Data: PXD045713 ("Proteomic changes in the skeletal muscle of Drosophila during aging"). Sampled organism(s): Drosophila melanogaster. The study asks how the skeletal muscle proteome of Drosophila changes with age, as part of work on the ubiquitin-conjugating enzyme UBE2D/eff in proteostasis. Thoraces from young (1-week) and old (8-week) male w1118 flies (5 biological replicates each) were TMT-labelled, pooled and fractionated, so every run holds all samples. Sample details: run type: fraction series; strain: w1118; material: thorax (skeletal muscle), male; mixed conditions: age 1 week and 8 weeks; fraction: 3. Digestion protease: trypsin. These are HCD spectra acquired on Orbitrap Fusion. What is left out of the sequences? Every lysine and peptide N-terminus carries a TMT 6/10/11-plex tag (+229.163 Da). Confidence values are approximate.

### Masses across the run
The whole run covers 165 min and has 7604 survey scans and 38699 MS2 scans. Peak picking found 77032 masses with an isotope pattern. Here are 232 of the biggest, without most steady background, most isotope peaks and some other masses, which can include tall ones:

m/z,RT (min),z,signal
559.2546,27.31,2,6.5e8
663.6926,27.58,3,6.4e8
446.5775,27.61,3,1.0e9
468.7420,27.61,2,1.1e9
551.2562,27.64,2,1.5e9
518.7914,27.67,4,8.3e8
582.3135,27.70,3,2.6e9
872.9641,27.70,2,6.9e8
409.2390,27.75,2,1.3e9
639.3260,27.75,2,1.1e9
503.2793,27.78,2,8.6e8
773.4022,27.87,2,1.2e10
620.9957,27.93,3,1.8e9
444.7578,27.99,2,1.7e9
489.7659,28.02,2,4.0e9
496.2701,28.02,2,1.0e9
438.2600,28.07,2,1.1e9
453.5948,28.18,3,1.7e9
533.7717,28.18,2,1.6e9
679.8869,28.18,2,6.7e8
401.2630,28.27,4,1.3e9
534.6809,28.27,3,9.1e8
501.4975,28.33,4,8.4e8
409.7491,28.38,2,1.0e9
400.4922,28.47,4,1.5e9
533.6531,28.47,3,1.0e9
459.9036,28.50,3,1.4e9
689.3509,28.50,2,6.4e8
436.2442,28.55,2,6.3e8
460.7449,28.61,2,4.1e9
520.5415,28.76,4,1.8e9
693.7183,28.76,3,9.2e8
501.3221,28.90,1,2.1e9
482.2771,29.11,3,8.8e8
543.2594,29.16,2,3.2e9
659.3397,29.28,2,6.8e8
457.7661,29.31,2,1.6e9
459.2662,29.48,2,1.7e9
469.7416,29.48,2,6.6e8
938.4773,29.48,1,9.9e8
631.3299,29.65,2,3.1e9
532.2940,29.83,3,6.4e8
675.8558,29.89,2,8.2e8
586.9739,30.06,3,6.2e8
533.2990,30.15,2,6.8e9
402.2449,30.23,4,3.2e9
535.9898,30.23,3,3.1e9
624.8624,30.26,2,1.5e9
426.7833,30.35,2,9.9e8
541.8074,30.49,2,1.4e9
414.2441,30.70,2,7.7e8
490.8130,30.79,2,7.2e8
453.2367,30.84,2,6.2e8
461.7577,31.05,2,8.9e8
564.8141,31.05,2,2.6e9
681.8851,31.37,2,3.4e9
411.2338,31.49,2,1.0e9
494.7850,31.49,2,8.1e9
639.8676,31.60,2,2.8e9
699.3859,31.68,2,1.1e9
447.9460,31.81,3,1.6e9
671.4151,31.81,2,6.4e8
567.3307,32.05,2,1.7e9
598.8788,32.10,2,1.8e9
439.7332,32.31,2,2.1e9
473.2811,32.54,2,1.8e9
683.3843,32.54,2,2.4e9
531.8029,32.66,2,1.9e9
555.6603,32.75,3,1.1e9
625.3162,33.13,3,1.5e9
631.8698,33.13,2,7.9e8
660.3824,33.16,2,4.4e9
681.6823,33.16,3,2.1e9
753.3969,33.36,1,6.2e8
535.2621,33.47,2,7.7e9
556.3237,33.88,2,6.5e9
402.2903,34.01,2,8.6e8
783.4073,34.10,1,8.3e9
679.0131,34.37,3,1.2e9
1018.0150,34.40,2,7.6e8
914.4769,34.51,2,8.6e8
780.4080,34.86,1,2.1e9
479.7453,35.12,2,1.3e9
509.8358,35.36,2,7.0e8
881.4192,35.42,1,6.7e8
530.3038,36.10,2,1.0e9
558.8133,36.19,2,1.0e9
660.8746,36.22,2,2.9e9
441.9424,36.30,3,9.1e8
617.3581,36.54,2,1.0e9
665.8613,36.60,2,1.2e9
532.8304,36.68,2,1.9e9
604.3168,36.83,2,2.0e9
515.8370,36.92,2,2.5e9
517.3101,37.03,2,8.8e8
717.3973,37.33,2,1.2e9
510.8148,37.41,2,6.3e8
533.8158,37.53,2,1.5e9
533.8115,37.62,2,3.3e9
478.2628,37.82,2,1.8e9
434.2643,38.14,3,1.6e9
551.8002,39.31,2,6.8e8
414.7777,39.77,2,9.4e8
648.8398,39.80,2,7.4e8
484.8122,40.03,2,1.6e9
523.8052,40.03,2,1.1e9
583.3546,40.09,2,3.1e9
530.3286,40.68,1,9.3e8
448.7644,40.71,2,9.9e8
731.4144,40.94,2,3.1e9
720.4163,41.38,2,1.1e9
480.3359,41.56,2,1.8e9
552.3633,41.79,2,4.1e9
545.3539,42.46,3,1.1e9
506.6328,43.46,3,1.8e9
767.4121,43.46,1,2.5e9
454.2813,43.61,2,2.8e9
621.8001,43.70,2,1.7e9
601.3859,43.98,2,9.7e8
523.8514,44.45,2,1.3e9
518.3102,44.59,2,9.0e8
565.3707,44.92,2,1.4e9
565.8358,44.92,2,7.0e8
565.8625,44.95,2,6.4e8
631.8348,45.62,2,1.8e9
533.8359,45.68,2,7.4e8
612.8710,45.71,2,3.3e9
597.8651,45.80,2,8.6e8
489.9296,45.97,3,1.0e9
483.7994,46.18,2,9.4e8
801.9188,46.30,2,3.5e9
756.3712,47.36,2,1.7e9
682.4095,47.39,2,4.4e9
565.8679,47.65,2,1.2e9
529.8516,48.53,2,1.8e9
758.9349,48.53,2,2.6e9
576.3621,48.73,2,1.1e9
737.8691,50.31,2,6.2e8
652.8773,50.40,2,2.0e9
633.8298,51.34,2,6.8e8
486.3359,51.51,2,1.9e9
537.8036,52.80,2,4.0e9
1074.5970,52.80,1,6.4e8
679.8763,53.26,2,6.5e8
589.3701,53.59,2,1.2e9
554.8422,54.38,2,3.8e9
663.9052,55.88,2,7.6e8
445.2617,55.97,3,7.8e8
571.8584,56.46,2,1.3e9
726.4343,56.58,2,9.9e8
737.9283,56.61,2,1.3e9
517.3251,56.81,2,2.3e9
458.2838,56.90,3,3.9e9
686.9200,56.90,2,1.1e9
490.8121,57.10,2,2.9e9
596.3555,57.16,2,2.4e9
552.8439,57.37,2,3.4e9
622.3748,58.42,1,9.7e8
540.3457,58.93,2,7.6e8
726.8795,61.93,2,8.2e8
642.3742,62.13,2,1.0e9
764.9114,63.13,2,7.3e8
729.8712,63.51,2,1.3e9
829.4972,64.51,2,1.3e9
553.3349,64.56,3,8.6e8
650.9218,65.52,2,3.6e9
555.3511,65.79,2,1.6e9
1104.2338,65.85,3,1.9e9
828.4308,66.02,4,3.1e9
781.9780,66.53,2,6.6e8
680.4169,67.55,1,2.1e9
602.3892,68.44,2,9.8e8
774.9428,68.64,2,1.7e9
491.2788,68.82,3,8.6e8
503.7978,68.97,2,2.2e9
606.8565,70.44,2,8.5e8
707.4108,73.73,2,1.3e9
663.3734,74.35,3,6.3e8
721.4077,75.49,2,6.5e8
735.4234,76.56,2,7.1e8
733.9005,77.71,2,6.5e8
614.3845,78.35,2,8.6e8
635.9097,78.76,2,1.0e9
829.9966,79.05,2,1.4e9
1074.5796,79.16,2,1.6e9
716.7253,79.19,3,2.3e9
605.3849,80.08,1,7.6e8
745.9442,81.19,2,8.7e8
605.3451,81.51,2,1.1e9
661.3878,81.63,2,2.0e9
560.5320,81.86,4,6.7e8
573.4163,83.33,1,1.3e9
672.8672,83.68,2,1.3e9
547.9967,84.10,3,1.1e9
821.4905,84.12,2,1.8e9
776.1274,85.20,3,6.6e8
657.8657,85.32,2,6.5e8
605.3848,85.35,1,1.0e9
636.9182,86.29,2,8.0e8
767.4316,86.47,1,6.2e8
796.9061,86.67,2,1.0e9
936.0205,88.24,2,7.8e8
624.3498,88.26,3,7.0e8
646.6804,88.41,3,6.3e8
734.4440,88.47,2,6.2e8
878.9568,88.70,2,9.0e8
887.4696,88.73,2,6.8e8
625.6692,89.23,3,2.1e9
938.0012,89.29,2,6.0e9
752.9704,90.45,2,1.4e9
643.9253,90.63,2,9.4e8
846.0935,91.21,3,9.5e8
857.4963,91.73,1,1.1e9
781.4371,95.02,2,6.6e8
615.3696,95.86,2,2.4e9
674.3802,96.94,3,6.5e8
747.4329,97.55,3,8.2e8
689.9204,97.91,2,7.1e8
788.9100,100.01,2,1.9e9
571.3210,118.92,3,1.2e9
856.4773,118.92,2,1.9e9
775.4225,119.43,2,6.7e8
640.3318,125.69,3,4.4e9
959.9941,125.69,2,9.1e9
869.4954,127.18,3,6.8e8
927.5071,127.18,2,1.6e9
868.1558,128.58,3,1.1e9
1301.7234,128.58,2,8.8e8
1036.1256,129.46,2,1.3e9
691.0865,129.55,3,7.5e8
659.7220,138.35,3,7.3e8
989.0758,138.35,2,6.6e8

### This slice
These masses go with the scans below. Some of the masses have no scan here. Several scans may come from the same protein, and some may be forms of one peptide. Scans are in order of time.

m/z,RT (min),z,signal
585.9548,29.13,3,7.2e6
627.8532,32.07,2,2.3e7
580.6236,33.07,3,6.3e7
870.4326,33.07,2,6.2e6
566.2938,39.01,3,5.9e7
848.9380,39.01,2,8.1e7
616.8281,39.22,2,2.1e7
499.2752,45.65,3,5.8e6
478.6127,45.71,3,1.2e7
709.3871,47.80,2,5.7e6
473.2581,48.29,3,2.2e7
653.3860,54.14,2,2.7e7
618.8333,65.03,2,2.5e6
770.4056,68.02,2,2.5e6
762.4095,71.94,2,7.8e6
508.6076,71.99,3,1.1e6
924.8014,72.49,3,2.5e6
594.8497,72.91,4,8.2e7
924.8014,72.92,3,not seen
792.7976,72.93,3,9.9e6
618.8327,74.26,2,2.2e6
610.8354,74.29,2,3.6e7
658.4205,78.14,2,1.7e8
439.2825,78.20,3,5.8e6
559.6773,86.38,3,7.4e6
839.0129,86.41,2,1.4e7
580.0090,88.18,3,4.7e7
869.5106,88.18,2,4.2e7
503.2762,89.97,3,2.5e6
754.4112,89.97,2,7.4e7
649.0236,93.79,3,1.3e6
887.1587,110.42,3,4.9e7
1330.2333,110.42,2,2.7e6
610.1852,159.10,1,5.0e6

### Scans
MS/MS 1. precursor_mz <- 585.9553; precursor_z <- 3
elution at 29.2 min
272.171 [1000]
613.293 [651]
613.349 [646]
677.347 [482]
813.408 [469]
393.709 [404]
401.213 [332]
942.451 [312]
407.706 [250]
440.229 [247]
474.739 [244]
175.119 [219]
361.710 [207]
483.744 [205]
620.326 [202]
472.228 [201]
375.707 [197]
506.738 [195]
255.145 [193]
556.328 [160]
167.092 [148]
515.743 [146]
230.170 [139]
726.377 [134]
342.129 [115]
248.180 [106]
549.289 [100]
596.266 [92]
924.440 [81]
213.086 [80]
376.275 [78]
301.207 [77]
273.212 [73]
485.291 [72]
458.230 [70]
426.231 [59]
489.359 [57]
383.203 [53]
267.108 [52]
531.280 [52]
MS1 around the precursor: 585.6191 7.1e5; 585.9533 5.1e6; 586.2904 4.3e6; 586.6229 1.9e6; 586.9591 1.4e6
Top hit: AM(+15.99)TAGHESLPDEPR
P(correct): 99%
From: Titin (sls, Q9I7U4)
Interpreted peaks: 272.171 y2, 613.293 y5, 613.349 b5-CH4SO, 677.347 b5, 813.408 y7, 401.213 y3, 942.451 y8, 407.706 b6++, 175.119 y1, 620.326 b4, 472.228 b7++, 506.738 b8-H2O++, 255.145 y2-NH3, 556.328 b4-CH4SO, 515.743 b8++, 230.170 tag ion, 726.377 y6, 342.129 int(PDE), 549.289 b3, 596.266 y5-NH3, 924.440 y8-H2O, 213.086 int(PD), 301.207 b1, 273.212 a1, 485.291 b3-CH4SO, 383.203 y3-H2O, 267.108 int(HE), 531.280 b3-H2O

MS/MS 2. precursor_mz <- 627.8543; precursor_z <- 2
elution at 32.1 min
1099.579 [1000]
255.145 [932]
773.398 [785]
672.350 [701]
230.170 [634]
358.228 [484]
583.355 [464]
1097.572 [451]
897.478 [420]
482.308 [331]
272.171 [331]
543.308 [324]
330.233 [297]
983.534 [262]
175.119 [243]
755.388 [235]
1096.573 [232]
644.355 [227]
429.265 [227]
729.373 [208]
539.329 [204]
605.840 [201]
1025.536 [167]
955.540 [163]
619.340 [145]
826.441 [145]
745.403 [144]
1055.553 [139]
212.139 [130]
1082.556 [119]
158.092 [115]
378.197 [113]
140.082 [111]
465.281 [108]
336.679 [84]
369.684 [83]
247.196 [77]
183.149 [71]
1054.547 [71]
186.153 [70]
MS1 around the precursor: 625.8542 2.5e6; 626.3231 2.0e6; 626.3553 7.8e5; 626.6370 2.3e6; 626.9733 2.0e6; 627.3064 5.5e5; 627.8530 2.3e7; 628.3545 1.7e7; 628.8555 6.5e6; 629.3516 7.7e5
Top hit: QANETPLPR
P(correct): 99%
From: Isoform B of Pyruvate dehydrogenase E1 component subunit beta, mitochondrial (Pdhb, Q7K5K3-2)
Interpreted peaks: 255.145 y2-NH3, 773.398 b5, 672.350 b4, 230.170 tag ion, 358.228 b1, 583.355 y5, 897.478 y8, 482.308 y4, 272.171 y2, 543.308 b3, 330.233 a1, 983.534 b7, 175.119 y1, 755.388 b5-H2O, 644.355 a4, 429.265 b2, 955.540 a7, 619.340 precursor-NH3++, 826.441 y7, 745.403 a5, 158.092 y1-NH3, 465.281 y4-NH3

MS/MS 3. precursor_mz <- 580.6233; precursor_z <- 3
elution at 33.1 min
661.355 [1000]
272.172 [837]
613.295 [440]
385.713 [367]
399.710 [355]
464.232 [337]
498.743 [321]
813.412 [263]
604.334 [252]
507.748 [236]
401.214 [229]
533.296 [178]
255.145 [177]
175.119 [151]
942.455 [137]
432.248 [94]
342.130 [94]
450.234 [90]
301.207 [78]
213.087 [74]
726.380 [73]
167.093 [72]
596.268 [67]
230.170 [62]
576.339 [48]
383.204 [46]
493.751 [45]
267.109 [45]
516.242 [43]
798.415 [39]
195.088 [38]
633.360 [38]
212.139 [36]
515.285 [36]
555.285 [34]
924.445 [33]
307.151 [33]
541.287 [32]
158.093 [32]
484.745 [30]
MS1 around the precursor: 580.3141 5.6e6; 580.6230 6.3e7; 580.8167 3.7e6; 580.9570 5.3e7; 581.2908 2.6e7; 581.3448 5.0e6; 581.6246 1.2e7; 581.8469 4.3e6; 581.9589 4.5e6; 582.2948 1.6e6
Relative to scan 1, the neutral mass is about 16.00 Da lighter. The peaks in common include that scan's b1, y1, y2, y3, y5, y6, y7 and y8. Moved by the same mass, divided by the ion's charge: scan 1's b3 to 533.296, b4 to 604.334, b5 to 661.355, b6++ to 399.710, b7++ to 464.232.
Top hit: AMTAGHESLPDEPR
P(correct): 99%
From: Titin (sls, Q9I7U4)
Interpreted peaks: 661.355 b5, 272.172 y2, 613.295 y5, 399.710 b6++, 464.232 b7++, 498.743 b8-H2O++, 813.412 y7, 604.334 b4, 507.748 b8++, 401.214 y3, 533.296 b3, 255.145 y2-NH3, 175.119 y1, 942.455 y8, 432.248 b2, 342.130 int(PDE), 301.207 b1, 213.087 int(PD), 726.380 y6, 167.093 int(GH-CO), 596.268 y5-NH3, 230.170 tag ion, 576.339 a4, 383.204 y3-H2O, 267.109 int(HE), 516.242 y4, 798.415 b6, 195.088 int(GH), 633.360 a5, 515.285 b3-H2O, 555.285 b9-H2O++, 924.445 y8-H2O, 307.151 y5++, 158.093 y1-NH3

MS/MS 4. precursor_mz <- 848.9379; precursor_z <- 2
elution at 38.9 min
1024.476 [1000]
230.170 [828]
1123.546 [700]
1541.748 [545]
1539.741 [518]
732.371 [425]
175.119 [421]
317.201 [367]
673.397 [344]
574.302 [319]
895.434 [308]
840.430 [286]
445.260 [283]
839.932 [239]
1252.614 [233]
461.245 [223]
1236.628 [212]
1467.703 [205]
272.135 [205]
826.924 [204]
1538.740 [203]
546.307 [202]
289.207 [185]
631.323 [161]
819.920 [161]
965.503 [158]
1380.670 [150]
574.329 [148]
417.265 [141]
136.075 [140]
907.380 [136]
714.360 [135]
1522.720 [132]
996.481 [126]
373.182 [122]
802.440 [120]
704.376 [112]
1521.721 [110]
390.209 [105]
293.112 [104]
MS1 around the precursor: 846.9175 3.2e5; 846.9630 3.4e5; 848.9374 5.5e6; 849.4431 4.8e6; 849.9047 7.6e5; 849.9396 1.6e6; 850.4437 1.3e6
Top hit: SQEGTYEVIATNR
P(correct): 99%
From: Titin (sls, Q9I7U4)
Interpreted peaks: 1024.476 b7, 230.170 tag ion, 1123.546 b8, 732.371 b5, 175.119 y1, 317.201 b1, 673.397 y6, 574.302 b3, 895.434 b6, 840.430 precursor-NH3++, 445.260 b2, 839.932 precursor-H2O++, 1252.614 y11, 461.245 y4, 1236.628 b9, 272.135 y2-NH3, 546.307 a3, 289.207 a1, 631.323 b4, 965.503 y8, 1380.670 y12, 574.329 y5, 417.265 a2, 136.075 Imm-Y, 714.360 b5-H2O, 996.481 a7, 373.182 y3-NH3, 802.440 y7, 704.376 a5, 390.209 y3, 293.112 int(YE)

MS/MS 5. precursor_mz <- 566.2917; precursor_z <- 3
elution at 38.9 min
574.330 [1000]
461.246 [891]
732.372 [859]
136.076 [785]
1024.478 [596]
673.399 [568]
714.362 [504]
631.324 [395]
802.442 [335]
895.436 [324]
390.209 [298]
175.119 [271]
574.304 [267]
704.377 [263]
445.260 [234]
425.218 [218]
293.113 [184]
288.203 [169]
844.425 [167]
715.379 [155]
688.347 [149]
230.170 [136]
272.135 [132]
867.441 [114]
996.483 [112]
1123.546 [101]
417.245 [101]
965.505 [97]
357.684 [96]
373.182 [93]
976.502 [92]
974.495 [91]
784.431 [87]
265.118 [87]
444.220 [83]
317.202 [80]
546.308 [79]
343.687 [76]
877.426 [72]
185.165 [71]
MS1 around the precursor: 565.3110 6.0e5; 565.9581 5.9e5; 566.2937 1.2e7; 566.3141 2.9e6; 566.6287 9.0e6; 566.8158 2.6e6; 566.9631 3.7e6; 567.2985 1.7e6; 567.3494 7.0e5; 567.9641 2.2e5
The same neutral mass as scan 4, in a different charge state and at about the same time. Shared peaks include that scan's b8, y1, y3, y4, y5, y6, y7 and y8.
Top hit: SQEGTYEVIATNR
P(correct): 99%
From: Titin (sls, Q9I7U4)
Interpreted peaks: 574.330 y5, 461.246 y4, 732.372 b5, 136.076 Imm-Y, 1024.478 b7, 673.399 y6, 714.362 b5-H2O, 631.324 b4, 802.442 y7, 895.436 b6, 390.209 y3, 175.119 y1, 574.304 b3, 704.377 a5, 445.260 b2, 293.113 int(YE), 230.170 tag ion, 272.135 y2-NH3, 867.441 a6, 996.483 a7, 1123.546 b8, 965.505 y8, 373.182 y3-NH3, 784.431 y7-H2O, 265.118 int(TY), 444.220 y4-NH3, 317.202 b1, 546.308 a3, 877.426 b6-H2O

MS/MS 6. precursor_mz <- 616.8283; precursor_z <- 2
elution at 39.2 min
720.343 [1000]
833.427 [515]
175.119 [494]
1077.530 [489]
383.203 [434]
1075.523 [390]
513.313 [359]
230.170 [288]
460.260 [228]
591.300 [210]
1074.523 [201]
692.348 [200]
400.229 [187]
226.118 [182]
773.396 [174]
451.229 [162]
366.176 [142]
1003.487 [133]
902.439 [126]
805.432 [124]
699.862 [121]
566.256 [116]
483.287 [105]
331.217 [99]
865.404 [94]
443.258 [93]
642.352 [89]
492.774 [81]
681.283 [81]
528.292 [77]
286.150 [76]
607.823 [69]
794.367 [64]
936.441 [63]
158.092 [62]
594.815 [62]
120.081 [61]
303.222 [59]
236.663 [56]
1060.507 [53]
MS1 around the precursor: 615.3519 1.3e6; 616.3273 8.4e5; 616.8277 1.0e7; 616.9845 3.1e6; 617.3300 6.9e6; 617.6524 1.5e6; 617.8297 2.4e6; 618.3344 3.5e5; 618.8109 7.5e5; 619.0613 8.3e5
Top hit: TEMELPQR
P(correct): 99%
From: Titin (sls, Q9I7U4)
Interpreted peaks: 720.343 b4, 833.427 b5, 175.119 y1, 383.203 y3-NH3, 513.313 y4, 230.170 tag ion, 460.260 b2, 591.300 b3, 692.348 a4, 400.229 y3, 226.118 int(PQ), 773.396 y6, 902.439 y7, 805.432 a5, 331.217 b1, 642.352 y5, 286.150 y2-NH3, 607.823 precursor-H2O++, 158.092 y1-NH3, 303.222 a1
Likely co-fragmented peptide: RNPTNTAALDDFER, charge 3, m/z 616.98; its peaks: 451.229 y3, 566.256 y4, 681.283 y5, 794.367 y6, 865.404 y7, 936.441 y8

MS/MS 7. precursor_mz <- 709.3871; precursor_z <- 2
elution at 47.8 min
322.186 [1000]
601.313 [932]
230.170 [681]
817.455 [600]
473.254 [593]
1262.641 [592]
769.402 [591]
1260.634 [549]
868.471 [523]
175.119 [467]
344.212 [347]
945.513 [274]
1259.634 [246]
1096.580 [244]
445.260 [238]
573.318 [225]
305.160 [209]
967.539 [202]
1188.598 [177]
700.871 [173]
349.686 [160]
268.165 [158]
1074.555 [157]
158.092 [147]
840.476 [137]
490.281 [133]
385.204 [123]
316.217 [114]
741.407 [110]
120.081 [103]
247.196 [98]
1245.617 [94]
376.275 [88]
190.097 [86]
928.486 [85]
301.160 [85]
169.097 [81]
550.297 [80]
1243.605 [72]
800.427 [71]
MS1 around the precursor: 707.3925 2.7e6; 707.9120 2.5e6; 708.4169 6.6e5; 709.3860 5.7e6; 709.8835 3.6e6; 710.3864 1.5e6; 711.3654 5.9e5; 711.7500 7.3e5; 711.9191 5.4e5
Top hit: NEQPAVVEFR
P(correct): 99%
From: Large ribosomal subunit protein eL13 (RpL13, P41126)
Interpreted peaks: 322.186 y2, 601.313 b3, 230.170 tag ion, 817.455 y7, 473.254 b2, 769.402 b5, 868.471 b6, 175.119 y1, 344.212 b1, 945.513 y8, 1096.580 b8, 445.260 a2, 573.318 a3, 305.160 y2-NH3, 967.539 b7, 700.871 precursor-NH3++, 268.165 int(PAV), 1074.555 y9, 158.092 y1-NH3, 840.476 a6, 316.217 a1, 741.407 a5, 120.081 Imm-F, 928.486 y8-NH3, 169.097 int(PA), 550.297 y4, 800.427 y7-NH3

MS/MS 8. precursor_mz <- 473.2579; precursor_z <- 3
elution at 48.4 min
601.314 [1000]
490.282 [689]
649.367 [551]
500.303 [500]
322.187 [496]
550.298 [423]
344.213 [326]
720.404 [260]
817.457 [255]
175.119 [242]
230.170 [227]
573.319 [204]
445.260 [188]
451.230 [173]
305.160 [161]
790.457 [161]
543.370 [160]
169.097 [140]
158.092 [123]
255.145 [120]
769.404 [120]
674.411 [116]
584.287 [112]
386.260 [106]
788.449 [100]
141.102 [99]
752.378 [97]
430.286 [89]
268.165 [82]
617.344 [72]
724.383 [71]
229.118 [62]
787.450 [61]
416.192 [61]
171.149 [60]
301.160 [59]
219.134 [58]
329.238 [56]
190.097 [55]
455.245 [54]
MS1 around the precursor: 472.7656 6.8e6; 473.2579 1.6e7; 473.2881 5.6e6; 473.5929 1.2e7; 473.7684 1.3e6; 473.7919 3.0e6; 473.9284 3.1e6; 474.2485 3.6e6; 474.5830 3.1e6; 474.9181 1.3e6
Same neutral mass as scan 7, at another charge. The peaks in common include scan 7's b1, b3, b5, y1, y2, y4 and y7.
Top hit: NEQPAVVEFR
P(correct): 99%
From: Large ribosomal subunit protein eL13 (RpL13, P41126)
Interpreted peaks: 601.314 b3, 649.367 y5, 322.187 y2, 550.298 y4, 344.213 b1, 720.404 y6, 817.457 y7, 175.119 y1, 230.170 tag ion, 573.319 a3, 445.260 a2, 451.230 y3, 305.160 y2-NH3, 169.097 int(PA), 158.092 y1-NH3, 769.404 b5, 584.287 b3-NH3, 141.102 int(PA-CO), 752.378 b5-NH3, 268.165 int(PAV), 229.118 int(VE), 455.245 b2-H2O

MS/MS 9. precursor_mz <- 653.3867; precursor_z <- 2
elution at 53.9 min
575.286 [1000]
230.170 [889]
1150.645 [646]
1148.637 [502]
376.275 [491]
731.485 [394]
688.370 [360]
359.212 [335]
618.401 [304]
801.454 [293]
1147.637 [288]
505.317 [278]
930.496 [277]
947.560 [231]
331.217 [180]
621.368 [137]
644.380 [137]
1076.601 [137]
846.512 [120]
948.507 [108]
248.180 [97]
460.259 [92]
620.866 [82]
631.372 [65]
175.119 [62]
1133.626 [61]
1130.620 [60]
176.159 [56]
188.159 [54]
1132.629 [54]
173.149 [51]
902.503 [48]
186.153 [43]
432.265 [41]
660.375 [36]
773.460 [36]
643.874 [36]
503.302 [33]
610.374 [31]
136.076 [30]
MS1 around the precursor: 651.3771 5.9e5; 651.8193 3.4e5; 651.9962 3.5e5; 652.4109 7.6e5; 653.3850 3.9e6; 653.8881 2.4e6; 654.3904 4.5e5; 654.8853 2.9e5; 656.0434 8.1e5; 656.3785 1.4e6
Top hit: ETDILEK
P(correct): 99%
From: Titin (sls, Q9I7U4)
Interpreted peaks: 575.286 b3, 230.170 tag ion, 376.275 y1, 731.485 y4, 688.370 b4, 359.212 b1, 618.401 y3, 801.454 b5, 505.317 y2, 930.496 b6, 947.560 y6, 331.217 a1, 644.380 precursor-H2O++, 846.512 y5, 460.259 b2, 902.503 a6, 432.265 a2, 660.375 a4, 773.460 a5

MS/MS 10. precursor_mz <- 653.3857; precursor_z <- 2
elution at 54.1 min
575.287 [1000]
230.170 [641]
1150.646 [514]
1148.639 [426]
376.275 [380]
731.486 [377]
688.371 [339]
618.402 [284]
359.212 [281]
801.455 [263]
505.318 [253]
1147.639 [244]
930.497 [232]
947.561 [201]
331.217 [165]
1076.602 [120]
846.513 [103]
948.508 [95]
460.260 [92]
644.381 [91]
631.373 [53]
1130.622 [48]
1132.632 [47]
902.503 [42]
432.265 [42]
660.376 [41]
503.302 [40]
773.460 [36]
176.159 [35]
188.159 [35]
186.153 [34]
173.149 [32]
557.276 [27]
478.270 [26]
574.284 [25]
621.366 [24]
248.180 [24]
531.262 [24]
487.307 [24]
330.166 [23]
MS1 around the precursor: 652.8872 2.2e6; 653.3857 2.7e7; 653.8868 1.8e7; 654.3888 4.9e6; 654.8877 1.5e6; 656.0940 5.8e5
Same precursor as scan 9 and at about the same time. The peaks in common include that scan's b5, b6, y1, y2, y3, y4, y5 and y6.
Top hit: ETDILEK
P(correct): 99%
From: Titin (sls, Q9I7U4)
Interpreted peaks: 575.287 b3, 230.170 tag ion, 376.275 y1, 731.486 y4, 688.371 b4, 618.402 y3, 359.212 b1, 801.455 b5, 505.318 y2, 930.497 b6, 947.561 y6, 331.217 a1, 846.513 y5, 460.260 b2, 644.381 precursor-H2O++, 902.503 a6, 432.265 a2, 660.376 a4, 773.460 a5, 557.276 b3-H2O, 487.307 y2-H2O, 330.166 int(TDI)

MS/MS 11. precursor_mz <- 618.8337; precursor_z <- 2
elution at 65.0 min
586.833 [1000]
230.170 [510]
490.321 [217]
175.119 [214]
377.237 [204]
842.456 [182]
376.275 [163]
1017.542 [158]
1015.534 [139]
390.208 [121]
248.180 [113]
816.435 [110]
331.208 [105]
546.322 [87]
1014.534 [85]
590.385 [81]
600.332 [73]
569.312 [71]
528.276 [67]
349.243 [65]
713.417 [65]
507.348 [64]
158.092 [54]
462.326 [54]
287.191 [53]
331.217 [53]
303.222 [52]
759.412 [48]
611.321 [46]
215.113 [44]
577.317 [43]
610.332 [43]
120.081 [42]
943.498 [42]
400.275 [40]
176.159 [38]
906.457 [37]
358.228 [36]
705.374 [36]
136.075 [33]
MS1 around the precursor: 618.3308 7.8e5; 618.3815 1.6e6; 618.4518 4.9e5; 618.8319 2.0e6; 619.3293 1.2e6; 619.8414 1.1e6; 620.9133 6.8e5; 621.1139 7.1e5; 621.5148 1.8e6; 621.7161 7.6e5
Top hit: TM(+15.99)WIEVGR
P(correct): 90%
From: Titin (sls, Q9I7U4)
Interpreted peaks: 586.833 precursor-CH4SO++, 230.170 tag ion, 175.119 y1, 842.456 b5-CH4SO, 331.208 y3, 600.332 b3-CH4SO, 713.417 b4-CH4SO, 158.092 y1-NH3, 331.217 b1, 303.222 a1, 759.412 y6, 215.113 y2-NH3, 906.457 b5

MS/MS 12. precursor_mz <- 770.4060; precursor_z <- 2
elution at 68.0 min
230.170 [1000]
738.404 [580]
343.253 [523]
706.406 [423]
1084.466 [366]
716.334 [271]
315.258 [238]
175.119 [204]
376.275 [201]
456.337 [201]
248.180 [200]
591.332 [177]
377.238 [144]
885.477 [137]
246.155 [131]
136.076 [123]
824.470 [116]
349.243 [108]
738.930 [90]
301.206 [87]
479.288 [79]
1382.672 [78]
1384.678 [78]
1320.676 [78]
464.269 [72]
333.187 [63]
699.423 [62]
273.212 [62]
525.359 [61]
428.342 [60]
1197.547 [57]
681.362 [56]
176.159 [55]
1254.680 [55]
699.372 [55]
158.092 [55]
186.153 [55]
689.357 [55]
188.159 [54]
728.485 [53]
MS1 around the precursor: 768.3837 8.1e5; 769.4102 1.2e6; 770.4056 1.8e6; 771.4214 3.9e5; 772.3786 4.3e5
Top hit: LINEIGM(+15.99)TM(+15.99)TR
P(correct): 90%
From: Titin (sls, Q9I7U4)
Interpreted peaks: 230.170 tag ion, 738.404 precursor-CH4SO++, 343.253 b1, 1084.466 y9, 315.258 a1, 175.119 y1, 456.337 b2, 699.423 b4, 428.342 a2, 1197.547 y10, 158.092 y1-NH3

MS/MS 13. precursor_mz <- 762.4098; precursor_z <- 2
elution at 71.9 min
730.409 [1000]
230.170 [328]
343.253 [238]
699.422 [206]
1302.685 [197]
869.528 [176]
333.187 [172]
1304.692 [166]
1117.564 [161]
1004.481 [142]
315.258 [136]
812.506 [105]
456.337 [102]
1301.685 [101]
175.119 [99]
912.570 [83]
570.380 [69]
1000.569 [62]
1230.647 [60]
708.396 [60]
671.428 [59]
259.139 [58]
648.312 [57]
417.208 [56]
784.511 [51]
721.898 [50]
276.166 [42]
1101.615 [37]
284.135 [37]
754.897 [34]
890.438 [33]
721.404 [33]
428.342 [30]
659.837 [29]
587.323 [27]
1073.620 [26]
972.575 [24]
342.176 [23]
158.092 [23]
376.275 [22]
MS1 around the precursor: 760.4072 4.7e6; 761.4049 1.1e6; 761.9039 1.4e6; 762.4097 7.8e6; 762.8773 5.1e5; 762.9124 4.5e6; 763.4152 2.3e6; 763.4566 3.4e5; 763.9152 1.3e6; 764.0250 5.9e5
Against scan 12, the neutral mass is about 15.99 Da lighter. The peaks in common include that scan's b1, b2, b4 and y1.
Top hit: LINEIGMTM(+15.99)TR
P(correct): 98%
From: Titin (sls, Q9I7U4)
Interpreted peaks: 730.409 precursor-CH4SO++, 230.170 tag ion, 343.253 b1, 699.422 b4, 869.528 b6, 1117.564 y10-CH4SO, 1004.481 y9-CH4SO, 315.258 a1, 812.506 b5, 456.337 b2, 175.119 y1, 570.380 b3, 1000.569 b7, 1230.647 b9-H2O, 671.428 a4, 259.139 y2-NH3, 648.312 y6-CH4SO, 784.511 a5, 276.166 y2, 1101.615 b8, 890.438 y8-CH4SO, 428.342 a2, 1073.620 a8, 972.575 a7, 158.092 y1-NH3

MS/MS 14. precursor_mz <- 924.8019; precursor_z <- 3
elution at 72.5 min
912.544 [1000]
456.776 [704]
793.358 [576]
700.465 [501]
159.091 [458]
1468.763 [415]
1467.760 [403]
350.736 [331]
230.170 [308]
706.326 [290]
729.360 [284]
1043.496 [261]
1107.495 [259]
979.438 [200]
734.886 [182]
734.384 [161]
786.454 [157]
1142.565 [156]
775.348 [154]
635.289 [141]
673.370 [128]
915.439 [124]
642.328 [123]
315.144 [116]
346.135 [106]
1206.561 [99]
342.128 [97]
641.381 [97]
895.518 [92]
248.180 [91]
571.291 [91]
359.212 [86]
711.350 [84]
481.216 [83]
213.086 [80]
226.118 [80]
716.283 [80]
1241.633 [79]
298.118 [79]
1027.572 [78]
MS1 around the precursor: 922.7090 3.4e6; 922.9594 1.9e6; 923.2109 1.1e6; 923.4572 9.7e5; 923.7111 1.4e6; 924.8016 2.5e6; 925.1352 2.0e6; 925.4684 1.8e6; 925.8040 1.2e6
Top hit: EM(+15.99)EASWQVVPDEVDPDAKPR
P(correct): 99%
From: Titin (sls, Q9I7U4)
Interpreted peaks: 912.544 y6, 456.776 y6++, 793.358 b5, 700.465 y4, 159.091 Imm-W, 1468.763 y11 isotope, 1467.760 y11, 350.736 y4++, 230.170 tag ion, 706.326 b4, 729.360 b5-CH4SO, 1043.496 b7-CH4SO, 1107.495 b7, 979.438 b6, 734.886 y11++ isotope, 734.384 y11++, 1142.565 b8-CH4SO, 775.348 b5-H2O, 635.289 b3, 915.439 b6-CH4SO, 642.328 b4-CH4SO, 315.144 int(WQ), 1206.561 b8, 342.128 int(PDE), 641.381 int(PDAK), 895.518 y6-NH3, 571.291 b3-CH4SO, 359.212 b1, 213.086 int(PD), 1241.633 b9-CH4SO, 1027.572 y7

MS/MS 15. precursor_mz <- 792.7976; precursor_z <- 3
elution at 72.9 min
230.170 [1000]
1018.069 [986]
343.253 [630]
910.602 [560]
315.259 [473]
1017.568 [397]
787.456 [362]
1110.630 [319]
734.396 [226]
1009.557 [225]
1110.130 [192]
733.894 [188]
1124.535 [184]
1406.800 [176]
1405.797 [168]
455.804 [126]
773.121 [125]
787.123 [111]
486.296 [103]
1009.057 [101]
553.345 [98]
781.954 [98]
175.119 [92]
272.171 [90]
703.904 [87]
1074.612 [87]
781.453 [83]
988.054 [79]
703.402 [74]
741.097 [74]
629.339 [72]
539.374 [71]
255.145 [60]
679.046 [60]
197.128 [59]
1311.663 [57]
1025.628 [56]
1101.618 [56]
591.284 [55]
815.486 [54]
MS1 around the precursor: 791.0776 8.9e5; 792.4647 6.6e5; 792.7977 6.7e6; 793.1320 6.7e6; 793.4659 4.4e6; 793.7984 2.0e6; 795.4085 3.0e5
Top hit: LPVFERPGPEDKPIAPR
P(correct): 99%
From: Titin (sls, Q9I7U4)
Interpreted peaks: 230.170 tag ion, 343.253 b1, 910.602 y6, 315.259 a1, 1017.568 y16++, 734.396 b11++ isotope, 1009.557 y16-NH3++ isotope, 733.894 b11++, 1406.800 y11 isotope, 1405.797 y11, 455.804 y6++, 787.123 precursor-NH3+++, 486.296 b6++, 1009.057 y16-NH3++, 553.345 y5, 781.954 y12++ isotope, 175.119 y1, 272.171 y2, 703.904 y11++ isotope, 781.453 y12++, 703.402 y11++, 629.339 int(PVFER), 539.374 b3, 255.145 y2-NH3, 197.128 int(PV), 1025.628 y7, 815.486 b5

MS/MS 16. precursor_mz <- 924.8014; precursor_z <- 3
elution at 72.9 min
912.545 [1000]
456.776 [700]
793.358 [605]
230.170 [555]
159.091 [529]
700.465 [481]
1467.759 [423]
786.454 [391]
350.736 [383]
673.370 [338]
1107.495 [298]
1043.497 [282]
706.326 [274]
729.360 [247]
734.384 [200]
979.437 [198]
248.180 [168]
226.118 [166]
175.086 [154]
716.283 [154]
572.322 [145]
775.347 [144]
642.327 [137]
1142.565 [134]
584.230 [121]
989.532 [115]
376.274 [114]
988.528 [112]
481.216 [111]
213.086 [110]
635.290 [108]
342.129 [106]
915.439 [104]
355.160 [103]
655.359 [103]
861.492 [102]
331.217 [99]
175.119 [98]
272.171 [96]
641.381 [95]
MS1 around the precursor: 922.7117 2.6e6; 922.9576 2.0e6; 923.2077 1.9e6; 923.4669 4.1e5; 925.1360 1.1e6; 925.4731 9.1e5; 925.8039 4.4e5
Same precursor as scan 14 and at about the same time. The peaks in common include scan 14's b6, b7, y4, y4++, y6, y6++, y11 and y11++.
Top hit: EM(+15.99)EASWQVVPDEVDPDAKPR
P(correct): 99%
From: Titin (sls, Q9I7U4)
Interpreted peaks: 912.545 y6, 456.776 y6++, 793.358 b5, 230.170 tag ion, 159.091 Imm-W, 700.465 y4, 1467.759 y11, 350.736 y4++, 1107.495 b7, 1043.497 b7-CH4SO, 706.326 b4, 729.360 b5-CH4SO, 734.384 y11++, 979.437 b6, 775.347 b5-H2O, 642.327 b4-CH4SO, 1142.565 b8-CH4SO, 213.086 int(PD), 635.290 b3, 342.129 int(PDE), 915.439 b6-CH4SO, 331.217 a1, 175.119 y1, 272.171 y2, 641.381 int(PDAK)

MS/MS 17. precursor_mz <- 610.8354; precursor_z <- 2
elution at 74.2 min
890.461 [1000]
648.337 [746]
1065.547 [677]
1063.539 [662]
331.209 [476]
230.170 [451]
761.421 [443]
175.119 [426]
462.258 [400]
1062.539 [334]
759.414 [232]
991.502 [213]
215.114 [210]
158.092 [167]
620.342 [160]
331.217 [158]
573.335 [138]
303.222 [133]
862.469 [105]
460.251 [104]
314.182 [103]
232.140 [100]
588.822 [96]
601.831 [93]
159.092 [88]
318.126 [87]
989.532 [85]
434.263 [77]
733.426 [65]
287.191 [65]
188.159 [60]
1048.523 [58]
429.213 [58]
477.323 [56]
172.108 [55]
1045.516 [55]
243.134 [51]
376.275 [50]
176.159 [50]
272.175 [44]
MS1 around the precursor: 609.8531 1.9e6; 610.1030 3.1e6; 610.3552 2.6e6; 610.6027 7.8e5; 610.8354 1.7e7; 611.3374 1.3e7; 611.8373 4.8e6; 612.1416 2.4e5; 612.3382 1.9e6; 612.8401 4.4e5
Against scan 11, this peptide measures about 16.00 Da lighter. The peaks in common include scan 11's b1, y1, y3 and y6. Shifted by that mass: scan 11's b5 to 890.461.
Top hit: TMWIEVGR
P(correct): 99%
From: Titin (sls, Q9I7U4)
Interpreted peaks: 890.461 b5, 648.337 b3, 331.209 y3, 230.170 tag ion, 761.421 b4, 175.119 y1, 462.258 b2, 759.414 y6, 215.114 y2-NH3, 158.092 y1-NH3, 620.342 a3, 331.217 b1, 573.335 y5, 303.222 a1, 862.469 a5, 460.251 y4, 314.182 y3-NH3, 232.140 y2, 601.831 precursor-H2O++, 159.092 Imm-W, 318.126 int(MW), 989.532 b6, 434.263 a2, 733.426 a4, 429.213 int(WIE), 243.134 int(IE)

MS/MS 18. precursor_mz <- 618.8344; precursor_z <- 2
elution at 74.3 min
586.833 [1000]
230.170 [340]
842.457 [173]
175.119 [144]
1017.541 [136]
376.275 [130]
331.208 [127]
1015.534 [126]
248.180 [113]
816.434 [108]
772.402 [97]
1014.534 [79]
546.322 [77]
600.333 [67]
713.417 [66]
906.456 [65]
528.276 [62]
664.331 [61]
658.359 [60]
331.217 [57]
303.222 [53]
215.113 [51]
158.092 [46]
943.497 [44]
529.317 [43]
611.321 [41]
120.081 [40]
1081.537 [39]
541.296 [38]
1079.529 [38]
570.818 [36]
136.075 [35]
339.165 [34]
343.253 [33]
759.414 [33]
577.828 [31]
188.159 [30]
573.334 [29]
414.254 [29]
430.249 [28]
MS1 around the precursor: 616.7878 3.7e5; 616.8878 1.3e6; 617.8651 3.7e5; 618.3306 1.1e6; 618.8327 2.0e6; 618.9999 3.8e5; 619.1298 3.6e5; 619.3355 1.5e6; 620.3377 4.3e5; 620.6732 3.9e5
Same precursor as scan 11, but 9 min later. Shared peaks include scan 11's b1, b5, y1, y3 and y6.
Top hit: TM(+15.99)WIEVGR
P(correct): 99%
From: Titin (sls, Q9I7U4)
Interpreted peaks: 586.833 precursor-CH4SO++, 230.170 tag ion, 842.457 b5-CH4SO, 175.119 y1, 331.208 y3, 600.333 b3-CH4SO, 713.417 b4-CH4SO, 906.456 b5, 664.331 b3, 331.217 b1, 303.222 a1, 215.113 y2-NH3, 158.092 y1-NH3, 759.414 y6, 573.334 y5, 414.254 b2-CH4SO

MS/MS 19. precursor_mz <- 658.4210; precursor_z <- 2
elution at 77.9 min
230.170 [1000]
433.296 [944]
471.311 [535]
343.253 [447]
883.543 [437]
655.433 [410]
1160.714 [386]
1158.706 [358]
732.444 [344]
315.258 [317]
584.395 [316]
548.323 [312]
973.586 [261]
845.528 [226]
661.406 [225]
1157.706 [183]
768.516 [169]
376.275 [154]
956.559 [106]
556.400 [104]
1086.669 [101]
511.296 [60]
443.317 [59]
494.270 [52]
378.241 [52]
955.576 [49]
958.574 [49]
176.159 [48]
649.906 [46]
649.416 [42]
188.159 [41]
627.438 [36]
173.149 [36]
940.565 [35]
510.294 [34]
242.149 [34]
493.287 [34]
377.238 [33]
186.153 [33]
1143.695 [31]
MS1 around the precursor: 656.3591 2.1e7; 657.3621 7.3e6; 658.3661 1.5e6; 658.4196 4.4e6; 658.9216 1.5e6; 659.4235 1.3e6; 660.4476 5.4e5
Top hit: IQLAIDGK
P(correct): 99%
From: Titin (sls, Q9I7U4)
Interpreted peaks: 230.170 tag ion, 433.296 y2, 471.311 b2, 343.253 b1, 883.543 b6, 655.433 b4, 732.444 y5, 315.258 a1, 584.395 b3, 548.323 y3, 973.586 y7, 845.528 y6, 661.406 y4, 768.516 b5, 376.275 y1, 956.559 y7-NH3, 556.400 a3, 443.317 a2, 955.576 y7-H2O, 649.906 precursor-NH3++, 649.416 precursor-H2O++, 627.438 a4, 940.565 b7, 242.149 int(QL)

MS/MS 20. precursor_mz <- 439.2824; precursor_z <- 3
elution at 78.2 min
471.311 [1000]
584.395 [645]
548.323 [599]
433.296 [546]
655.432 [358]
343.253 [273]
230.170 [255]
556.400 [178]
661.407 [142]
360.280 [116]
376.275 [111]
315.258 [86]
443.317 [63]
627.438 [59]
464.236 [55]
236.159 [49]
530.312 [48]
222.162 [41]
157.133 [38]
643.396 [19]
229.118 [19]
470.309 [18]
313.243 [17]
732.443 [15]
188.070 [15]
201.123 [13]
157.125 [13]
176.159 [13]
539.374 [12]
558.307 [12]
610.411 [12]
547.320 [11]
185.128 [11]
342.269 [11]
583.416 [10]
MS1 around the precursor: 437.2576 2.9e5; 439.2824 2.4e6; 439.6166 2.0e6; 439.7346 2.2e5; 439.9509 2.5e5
Same neutral mass as scan 19, in a different charge state and at about the same time. Shared peaks include scan 19's b2, b3, b4, y1, y2, y3, y4 and y5.
Top hit: IQLAIDGK
P(correct): 99%
From: Titin (sls, Q9I7U4)
Interpreted peaks: 471.311 b2, 584.395 b3, 548.323 y3, 433.296 y2, 655.432 b4, 343.253 b1, 230.170 tag ion, 556.400 a3, 661.407 y4, 376.275 y1, 315.258 a1, 443.317 a2, 627.438 a4, 530.312 y3-H2O, 157.133 int(LA-CO), 643.396 y4-H2O, 229.118 int(ID), 732.443 y5, 201.123 int(ID-CO), 185.128 int(LA)

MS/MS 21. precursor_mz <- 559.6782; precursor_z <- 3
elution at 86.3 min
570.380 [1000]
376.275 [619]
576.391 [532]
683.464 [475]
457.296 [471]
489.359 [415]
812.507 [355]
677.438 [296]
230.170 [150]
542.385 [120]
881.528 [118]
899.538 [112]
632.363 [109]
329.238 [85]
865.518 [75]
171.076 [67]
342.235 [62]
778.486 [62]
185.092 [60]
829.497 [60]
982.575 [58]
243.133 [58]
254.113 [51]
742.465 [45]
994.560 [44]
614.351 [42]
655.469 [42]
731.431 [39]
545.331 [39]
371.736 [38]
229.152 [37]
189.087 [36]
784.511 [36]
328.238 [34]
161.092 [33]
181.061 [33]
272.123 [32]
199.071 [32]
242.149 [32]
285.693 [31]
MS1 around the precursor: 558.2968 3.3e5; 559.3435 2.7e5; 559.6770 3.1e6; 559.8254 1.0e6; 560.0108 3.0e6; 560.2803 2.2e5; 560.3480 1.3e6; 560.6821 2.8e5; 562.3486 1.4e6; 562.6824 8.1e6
Top hit: VQLIESTTSLK
P(correct): 99%
From: Titin (sls, Q9I7U4)
Interpreted peaks: 570.380 b3, 376.275 y1, 576.391 y3, 683.464 b4, 457.296 b2, 489.359 y2, 812.507 b5, 677.438 y4, 230.170 tag ion, 542.385 a3, 881.528 b6-H2O, 899.538 b6, 329.238 b1, 865.518 y6, 171.076 int(ST-H2O), 778.486 y5, 982.575 b7-H2O, 243.133 int(IE), 994.560 y7, 655.469 a4, 189.087 int(ST), 784.511 a5, 161.092 int(ST-CO), 242.149 int(QL)

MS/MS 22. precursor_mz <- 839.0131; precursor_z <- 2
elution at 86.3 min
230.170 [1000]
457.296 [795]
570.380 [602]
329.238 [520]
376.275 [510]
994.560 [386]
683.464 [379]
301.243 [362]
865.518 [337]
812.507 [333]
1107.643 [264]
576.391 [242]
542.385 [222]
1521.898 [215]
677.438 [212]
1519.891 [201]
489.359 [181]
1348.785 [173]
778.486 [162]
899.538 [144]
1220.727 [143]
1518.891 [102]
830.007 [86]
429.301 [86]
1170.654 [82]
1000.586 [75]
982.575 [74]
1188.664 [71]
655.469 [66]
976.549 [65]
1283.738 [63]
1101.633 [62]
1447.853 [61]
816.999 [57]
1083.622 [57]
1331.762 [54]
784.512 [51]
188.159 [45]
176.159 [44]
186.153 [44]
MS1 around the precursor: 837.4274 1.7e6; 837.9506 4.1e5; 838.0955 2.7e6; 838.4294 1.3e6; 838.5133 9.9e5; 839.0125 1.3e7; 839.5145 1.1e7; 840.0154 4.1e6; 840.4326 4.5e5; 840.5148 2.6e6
Same neutral mass as scan 21, at another charge and at about the same time. Recurring here: that scan's b6, y1, y2, y3, y4, y5, y6 and y7.
Top hit: VQLIESTTSLK
P(correct): 99%
From: Titin (sls, Q9I7U4)
Interpreted peaks: 230.170 tag ion, 457.296 b2, 570.380 b3, 329.238 b1, 376.275 y1, 994.560 y7, 683.464 b4, 301.243 a1, 865.518 y6, 812.507 b5, 1107.643 y8, 576.391 y3, 542.385 a3, 677.438 y4, 489.359 y2, 1348.785 y10, 778.486 y5, 899.538 b6, 1220.727 y9, 830.007 precursor-H2O++, 429.301 a2, 1170.654 b9-H2O, 1000.586 b7, 982.575 b7-H2O, 1188.664 b9, 655.469 a4, 976.549 y7-H2O, 1283.738 b10-H2O, 1101.633 b8, 1083.622 b8-H2O, 1331.762 y10-NH3, 784.512 a5

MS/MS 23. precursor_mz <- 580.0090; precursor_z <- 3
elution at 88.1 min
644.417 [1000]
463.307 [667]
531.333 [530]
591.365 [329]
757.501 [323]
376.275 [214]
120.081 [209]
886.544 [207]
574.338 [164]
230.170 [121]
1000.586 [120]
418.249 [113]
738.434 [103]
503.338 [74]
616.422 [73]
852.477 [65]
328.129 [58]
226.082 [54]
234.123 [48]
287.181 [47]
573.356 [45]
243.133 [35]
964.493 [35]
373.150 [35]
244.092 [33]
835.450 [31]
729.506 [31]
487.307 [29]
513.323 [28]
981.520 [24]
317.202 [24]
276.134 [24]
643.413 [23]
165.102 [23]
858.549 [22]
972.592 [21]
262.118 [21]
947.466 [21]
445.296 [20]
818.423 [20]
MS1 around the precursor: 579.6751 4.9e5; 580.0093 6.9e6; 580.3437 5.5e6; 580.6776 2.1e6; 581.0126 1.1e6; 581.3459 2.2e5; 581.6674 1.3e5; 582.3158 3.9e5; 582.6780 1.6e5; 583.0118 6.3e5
Top hit: STLLIENFQSK
P(correct): 99%
From: Titin (sls, Q9I7U4)
Interpreted peaks: 644.417 b4, 463.307 y2, 531.333 b3, 591.365 y3, 757.501 b5, 376.275 y1, 120.081 Imm-F, 886.544 b6, 574.338 precursor-NH3+++, 230.170 tag ion, 1000.586 b7, 418.249 b2, 738.434 y4, 503.338 a3, 616.422 a4, 852.477 y5, 226.082 int(EN-H2O), 234.123 int(NF-CO), 287.181 y3-H2O++, 573.356 y3-H2O, 243.133 int(IE), 964.493 y6-NH3, 244.092 int(EN), 835.450 y5-NH3, 729.506 a5, 513.323 b3-H2O, 981.520 y6, 317.202 b1, 276.134 int(FQ), 858.549 a6, 972.592 a7, 262.118 int(NF), 445.296 y2-H2O

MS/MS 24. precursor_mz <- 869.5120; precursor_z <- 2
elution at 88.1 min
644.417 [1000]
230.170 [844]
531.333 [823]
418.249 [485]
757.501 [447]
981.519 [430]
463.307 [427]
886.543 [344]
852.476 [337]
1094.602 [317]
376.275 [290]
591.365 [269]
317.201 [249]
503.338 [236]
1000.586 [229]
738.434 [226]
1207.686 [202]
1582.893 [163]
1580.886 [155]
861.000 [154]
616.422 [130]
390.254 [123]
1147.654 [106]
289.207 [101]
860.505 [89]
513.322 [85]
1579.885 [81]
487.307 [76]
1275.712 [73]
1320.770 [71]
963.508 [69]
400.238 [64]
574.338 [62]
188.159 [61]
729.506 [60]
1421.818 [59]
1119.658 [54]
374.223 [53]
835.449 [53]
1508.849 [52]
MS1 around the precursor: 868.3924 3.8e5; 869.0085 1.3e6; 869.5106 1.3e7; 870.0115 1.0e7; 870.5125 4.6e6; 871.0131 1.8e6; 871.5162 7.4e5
Same neutral mass as scan 23, at another charge and at about the same time. Recurring here: scan 23's b6, b7, y1, y2, y3, y4, y5 and y6.
Top hit: STLLIENFQSK
P(correct): 99%
From: Titin (sls, Q9I7U4)
Interpreted peaks: 644.417 b4, 230.170 tag ion, 531.333 b3, 418.249 b2, 757.501 b5, 981.519 y6, 463.307 y2, 886.543 b6, 852.476 y5, 1094.602 y7, 376.275 y1, 591.365 y3, 317.201 b1, 503.338 a3, 1000.586 b7, 738.434 y4, 1207.686 y8, 861.000 precursor-NH3++, 616.422 a4, 390.254 a2, 1147.654 b8, 289.207 a1, 860.505 precursor-H2O++, 513.322 b3-H2O, 1275.712 b9, 1320.770 y9, 963.508 y6-H2O, 400.238 b2-H2O, 574.338 y3-NH3, 729.506 a5, 1421.818 y10, 1119.658 a8, 835.449 y5-NH3

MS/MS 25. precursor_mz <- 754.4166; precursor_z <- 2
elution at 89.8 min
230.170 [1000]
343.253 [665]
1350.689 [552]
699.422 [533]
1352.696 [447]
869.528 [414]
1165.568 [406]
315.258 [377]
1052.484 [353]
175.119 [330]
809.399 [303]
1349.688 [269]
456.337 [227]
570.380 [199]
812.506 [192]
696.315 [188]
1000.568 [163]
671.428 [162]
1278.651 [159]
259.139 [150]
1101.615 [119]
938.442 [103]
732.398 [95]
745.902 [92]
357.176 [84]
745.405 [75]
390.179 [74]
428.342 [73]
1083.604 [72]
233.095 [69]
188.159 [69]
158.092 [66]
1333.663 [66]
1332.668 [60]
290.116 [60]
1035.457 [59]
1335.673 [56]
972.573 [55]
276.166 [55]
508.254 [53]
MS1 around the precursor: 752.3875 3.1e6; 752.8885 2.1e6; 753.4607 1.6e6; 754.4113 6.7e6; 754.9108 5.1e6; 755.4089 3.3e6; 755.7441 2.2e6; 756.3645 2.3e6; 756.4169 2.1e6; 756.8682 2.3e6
Relative to scan 13, this peptide measures about 15.99 Da lighter. The peaks in common include that scan's b3, b4, b5, b6, b7, b8, y1 and y2.
Top hit: LINEIGMTMTR
P(correct): 90%
From: Titin (sls, Q9I7U4)
Interpreted peaks: 230.170 tag ion, 343.253 b1, 699.422 b4, 869.528 b6, 1165.568 y10, 315.258 a1, 1052.484 y9, 175.119 y1, 809.399 y7, 456.337 b2, 570.380 b3, 812.506 b5, 696.315 y6, 1000.568 b7, 671.428 a4, 259.139 y2-NH3, 1101.615 b8, 938.442 y8, 745.902 precursor-NH3++, 357.176 int(INE), 745.405 precursor-H2O++, 390.179 y3-NH3, 428.342 a2, 1083.604 b8-H2O, 233.095 int(MT), 158.092 y1-NH3, 290.116 int(GMT), 1035.457 y9-NH3, 972.573 a7, 276.166 y2, 508.254 y4

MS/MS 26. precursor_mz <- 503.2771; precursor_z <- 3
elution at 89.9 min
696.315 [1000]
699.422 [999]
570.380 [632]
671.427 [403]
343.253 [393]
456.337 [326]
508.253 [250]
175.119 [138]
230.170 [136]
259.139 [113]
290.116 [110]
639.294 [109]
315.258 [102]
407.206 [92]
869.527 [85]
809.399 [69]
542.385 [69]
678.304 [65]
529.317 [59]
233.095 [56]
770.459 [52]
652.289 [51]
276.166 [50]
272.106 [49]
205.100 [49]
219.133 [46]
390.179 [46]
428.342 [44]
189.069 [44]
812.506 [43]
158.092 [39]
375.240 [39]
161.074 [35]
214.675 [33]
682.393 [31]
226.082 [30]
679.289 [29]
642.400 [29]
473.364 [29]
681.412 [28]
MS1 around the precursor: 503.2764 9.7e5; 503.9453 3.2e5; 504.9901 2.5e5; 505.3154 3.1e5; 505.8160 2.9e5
Same neutral mass as scan 25, at another charge and at about the same time. Recurring here: that scan's b4, b5, b6, y1, y2, y4, y6 and y7.
Top hit: LINEIGMTMTR
P(correct): 99%
From: Titin (sls, Q9I7U4)
Interpreted peaks: 696.315 y6, 699.422 b4, 570.380 b3, 671.427 a4, 343.253 b1, 456.337 b2, 508.253 y4, 175.119 y1, 230.170 tag ion, 259.139 y2-NH3, 290.116 int(GMT), 639.294 y5, 315.258 a1, 407.206 y3, 869.527 b6, 809.399 y7, 542.385 a3, 678.304 y6-H2O, 233.095 int(MT), 276.166 y2, 272.106 int(GMT-H2O), 205.100 int(MT-CO), 390.179 y3-NH3, 428.342 a2, 189.069 int(GM), 812.506 b5, 158.092 y1-NH3, 161.074 int(GM-CO), 682.393 b4-NH3, 679.289 y6-NH3, 681.412 b4-H2O

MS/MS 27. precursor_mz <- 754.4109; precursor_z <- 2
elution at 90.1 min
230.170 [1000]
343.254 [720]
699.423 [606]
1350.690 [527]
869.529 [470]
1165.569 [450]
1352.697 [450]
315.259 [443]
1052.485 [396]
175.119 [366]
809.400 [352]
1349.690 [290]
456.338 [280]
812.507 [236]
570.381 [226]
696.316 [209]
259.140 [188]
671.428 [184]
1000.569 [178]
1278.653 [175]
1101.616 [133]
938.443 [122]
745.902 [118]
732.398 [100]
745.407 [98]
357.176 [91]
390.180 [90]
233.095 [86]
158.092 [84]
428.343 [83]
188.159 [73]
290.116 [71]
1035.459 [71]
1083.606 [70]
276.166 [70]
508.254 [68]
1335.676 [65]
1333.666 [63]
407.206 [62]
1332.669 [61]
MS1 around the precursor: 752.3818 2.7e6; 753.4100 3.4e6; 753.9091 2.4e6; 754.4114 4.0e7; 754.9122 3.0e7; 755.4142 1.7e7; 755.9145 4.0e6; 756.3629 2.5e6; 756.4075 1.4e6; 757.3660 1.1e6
The same neutral mass as scan 26, in a different charge state and at about the same time. Recurring here: scan 26's b5, b6, y1, y2, y3, y4, y6 and y7.
Top hit: LINEIGMTMTR
P(correct): 99%
From: Titin (sls, Q9I7U4)
Interpreted peaks: 230.170 tag ion, 343.254 b1, 699.423 b4, 869.529 b6, 1165.569 y10, 315.259 a1, 1052.485 y9, 175.119 y1, 809.400 y7, 456.338 b2, 812.507 b5, 570.381 b3, 696.316 y6, 259.140 y2-NH3, 671.428 a4, 1000.569 b7, 1101.616 b8, 938.443 y8, 745.902 precursor-NH3++, 745.407 precursor-H2O++, 357.176 int(INE), 390.180 y3-NH3, 233.095 int(MT), 158.092 y1-NH3, 428.343 a2, 290.116 int(GMT), 1035.459 y9-NH3, 1083.606 b8-H2O, 276.166 y2, 508.254 y4, 407.206 y3

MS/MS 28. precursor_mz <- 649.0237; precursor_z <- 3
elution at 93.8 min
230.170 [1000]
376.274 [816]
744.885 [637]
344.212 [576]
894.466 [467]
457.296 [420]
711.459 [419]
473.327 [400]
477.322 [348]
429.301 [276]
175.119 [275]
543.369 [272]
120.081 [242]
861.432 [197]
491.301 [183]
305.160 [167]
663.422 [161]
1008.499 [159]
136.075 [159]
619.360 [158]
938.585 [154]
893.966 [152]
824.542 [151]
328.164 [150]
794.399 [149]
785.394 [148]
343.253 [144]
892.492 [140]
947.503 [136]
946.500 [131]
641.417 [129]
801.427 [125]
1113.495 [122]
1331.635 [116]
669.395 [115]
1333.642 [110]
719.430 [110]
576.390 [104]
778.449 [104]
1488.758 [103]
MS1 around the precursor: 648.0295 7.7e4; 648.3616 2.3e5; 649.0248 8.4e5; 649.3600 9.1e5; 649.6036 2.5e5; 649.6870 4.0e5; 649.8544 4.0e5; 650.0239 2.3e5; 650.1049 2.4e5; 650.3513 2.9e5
Top hit: LTNDGMFHLDVPK
P(correct): 95%
From: Titin (sls, Q9I7U4)
Interpreted peaks: 230.170 tag ion, 376.274 y1, 344.212 y4++, 473.327 y2, 120.081 Imm-F, 861.432 b6, 1008.499 b7, 785.394 b12++, 343.253 b1

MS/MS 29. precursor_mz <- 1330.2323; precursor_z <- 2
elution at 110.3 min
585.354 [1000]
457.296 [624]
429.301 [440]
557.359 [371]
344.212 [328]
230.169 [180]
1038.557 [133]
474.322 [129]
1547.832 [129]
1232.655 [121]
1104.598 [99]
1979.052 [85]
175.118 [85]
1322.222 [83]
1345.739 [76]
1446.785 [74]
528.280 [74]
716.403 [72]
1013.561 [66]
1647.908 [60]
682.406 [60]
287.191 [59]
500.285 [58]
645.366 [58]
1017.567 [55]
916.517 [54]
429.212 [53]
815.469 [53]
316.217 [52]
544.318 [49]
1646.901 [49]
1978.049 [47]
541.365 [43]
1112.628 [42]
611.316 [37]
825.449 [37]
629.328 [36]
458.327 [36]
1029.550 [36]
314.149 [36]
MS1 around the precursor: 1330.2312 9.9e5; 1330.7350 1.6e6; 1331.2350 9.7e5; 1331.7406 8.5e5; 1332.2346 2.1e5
Top hit: GGIQPPSFVTTIQSTTVATGQLAR
P(correct): 99%
From: Titin (sls, Q9I7U4)
Interpreted peaks: 585.354 b4, 457.296 b3, 429.301 a3, 557.359 a4, 344.212 b2, 230.169 tag ion, 1547.832 y15, 1232.655 y12, 1104.598 y11, 1979.052 y19 isotope, 175.118 y1, 1345.739 y13, 1446.785 y14, 528.280 int(PPSFV), 716.403 y7, 1013.561 b8, 1647.908 y16 isotope, 682.406 b5, 287.191 b1, 645.366 y6, 1017.567 y10, 916.517 y9, 429.212 int(PPSF), 815.469 y8, 316.217 a2, 544.318 y5, 1646.901 y16, 1978.049 y19, 1112.628 b9, 629.328 int(PPSFVT), 1029.550 y20-NH3++

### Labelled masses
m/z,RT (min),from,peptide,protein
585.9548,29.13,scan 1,AM(+15.99)TAGHESLPDEPR,sls
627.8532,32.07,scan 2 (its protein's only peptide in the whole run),QANETPLPR,Pdhb (rests on one peptide)
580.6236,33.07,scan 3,AMTAGHESLPDEPR,sls
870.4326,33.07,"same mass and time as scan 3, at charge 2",AMTAGHESLPDEPR,sls
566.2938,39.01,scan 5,SQEGTYEVIATNR,sls
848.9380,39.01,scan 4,SQEGTYEVIATNR,sls
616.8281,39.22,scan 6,TEMELPQR,sls
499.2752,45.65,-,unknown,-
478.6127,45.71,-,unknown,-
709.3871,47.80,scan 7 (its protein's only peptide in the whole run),NEQPAVVEFR,RpL13 (rests on one peptide)
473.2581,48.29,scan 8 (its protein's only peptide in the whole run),NEQPAVVEFR,RpL13 (rests on one peptide)
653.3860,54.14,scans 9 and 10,ETDILEK,sls
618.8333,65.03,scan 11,TM(+15.99)WIEVGR,sls
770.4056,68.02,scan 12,LINEIGM(+15.99)TM(+15.99)TR,sls
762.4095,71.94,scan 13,LINEIGMTM(+15.99)TR,sls
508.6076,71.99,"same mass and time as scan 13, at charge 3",LINEIGMTM(+15.99)TR,sls
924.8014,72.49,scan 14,EM(+15.99)EASWQVVPDEVDPDAKPR,sls
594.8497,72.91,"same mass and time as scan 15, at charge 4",LPVFERPGPEDKPIAPR,sls
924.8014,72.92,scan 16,EM(+15.99)EASWQVVPDEVDPDAKPR,sls
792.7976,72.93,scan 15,LPVFERPGPEDKPIAPR,sls
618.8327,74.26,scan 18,TM(+15.99)WIEVGR,sls
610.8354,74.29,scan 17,TMWIEVGR,sls
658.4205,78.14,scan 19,IQLAIDGK,sls
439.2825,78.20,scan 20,IQLAIDGK,sls
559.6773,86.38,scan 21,VQLIESTTSLK,sls
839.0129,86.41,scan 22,VQLIESTTSLK,sls
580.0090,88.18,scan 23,STLLIENFQSK,sls
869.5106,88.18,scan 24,STLLIENFQSK,sls
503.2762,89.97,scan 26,LINEIGMTMTR,sls
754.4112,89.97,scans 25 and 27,LINEIGMTMTR,sls
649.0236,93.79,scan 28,LTNDGMFHLDVPK,sls
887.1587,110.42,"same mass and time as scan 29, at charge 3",GGIQPPSFVTTIQSTTVATGQLAR,sls
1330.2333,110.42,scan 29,GGIQPPSFVTTIQSTTVATGQLAR,sls
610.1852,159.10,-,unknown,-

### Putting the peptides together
- Scans 1, 3, 4, 5, 6, 9, 10, 11, 12, 13, 14, 15, 16, 17, 18, 19, 20, 21, 22, 23, 24, 25, 26, 27, 28 and 29: 13 peptides of Titin (sls, Q9I7U4). These scans cover residues 4070-4089, 4140-4152, 4492-4515, 6896-6906, 7263-7273, 8499-8509, 8583-8589, 11881-11888, 16486-16502, 16696-16708, 17142-17149, 18025-18032 and 18075-18088 of its 18141 residues.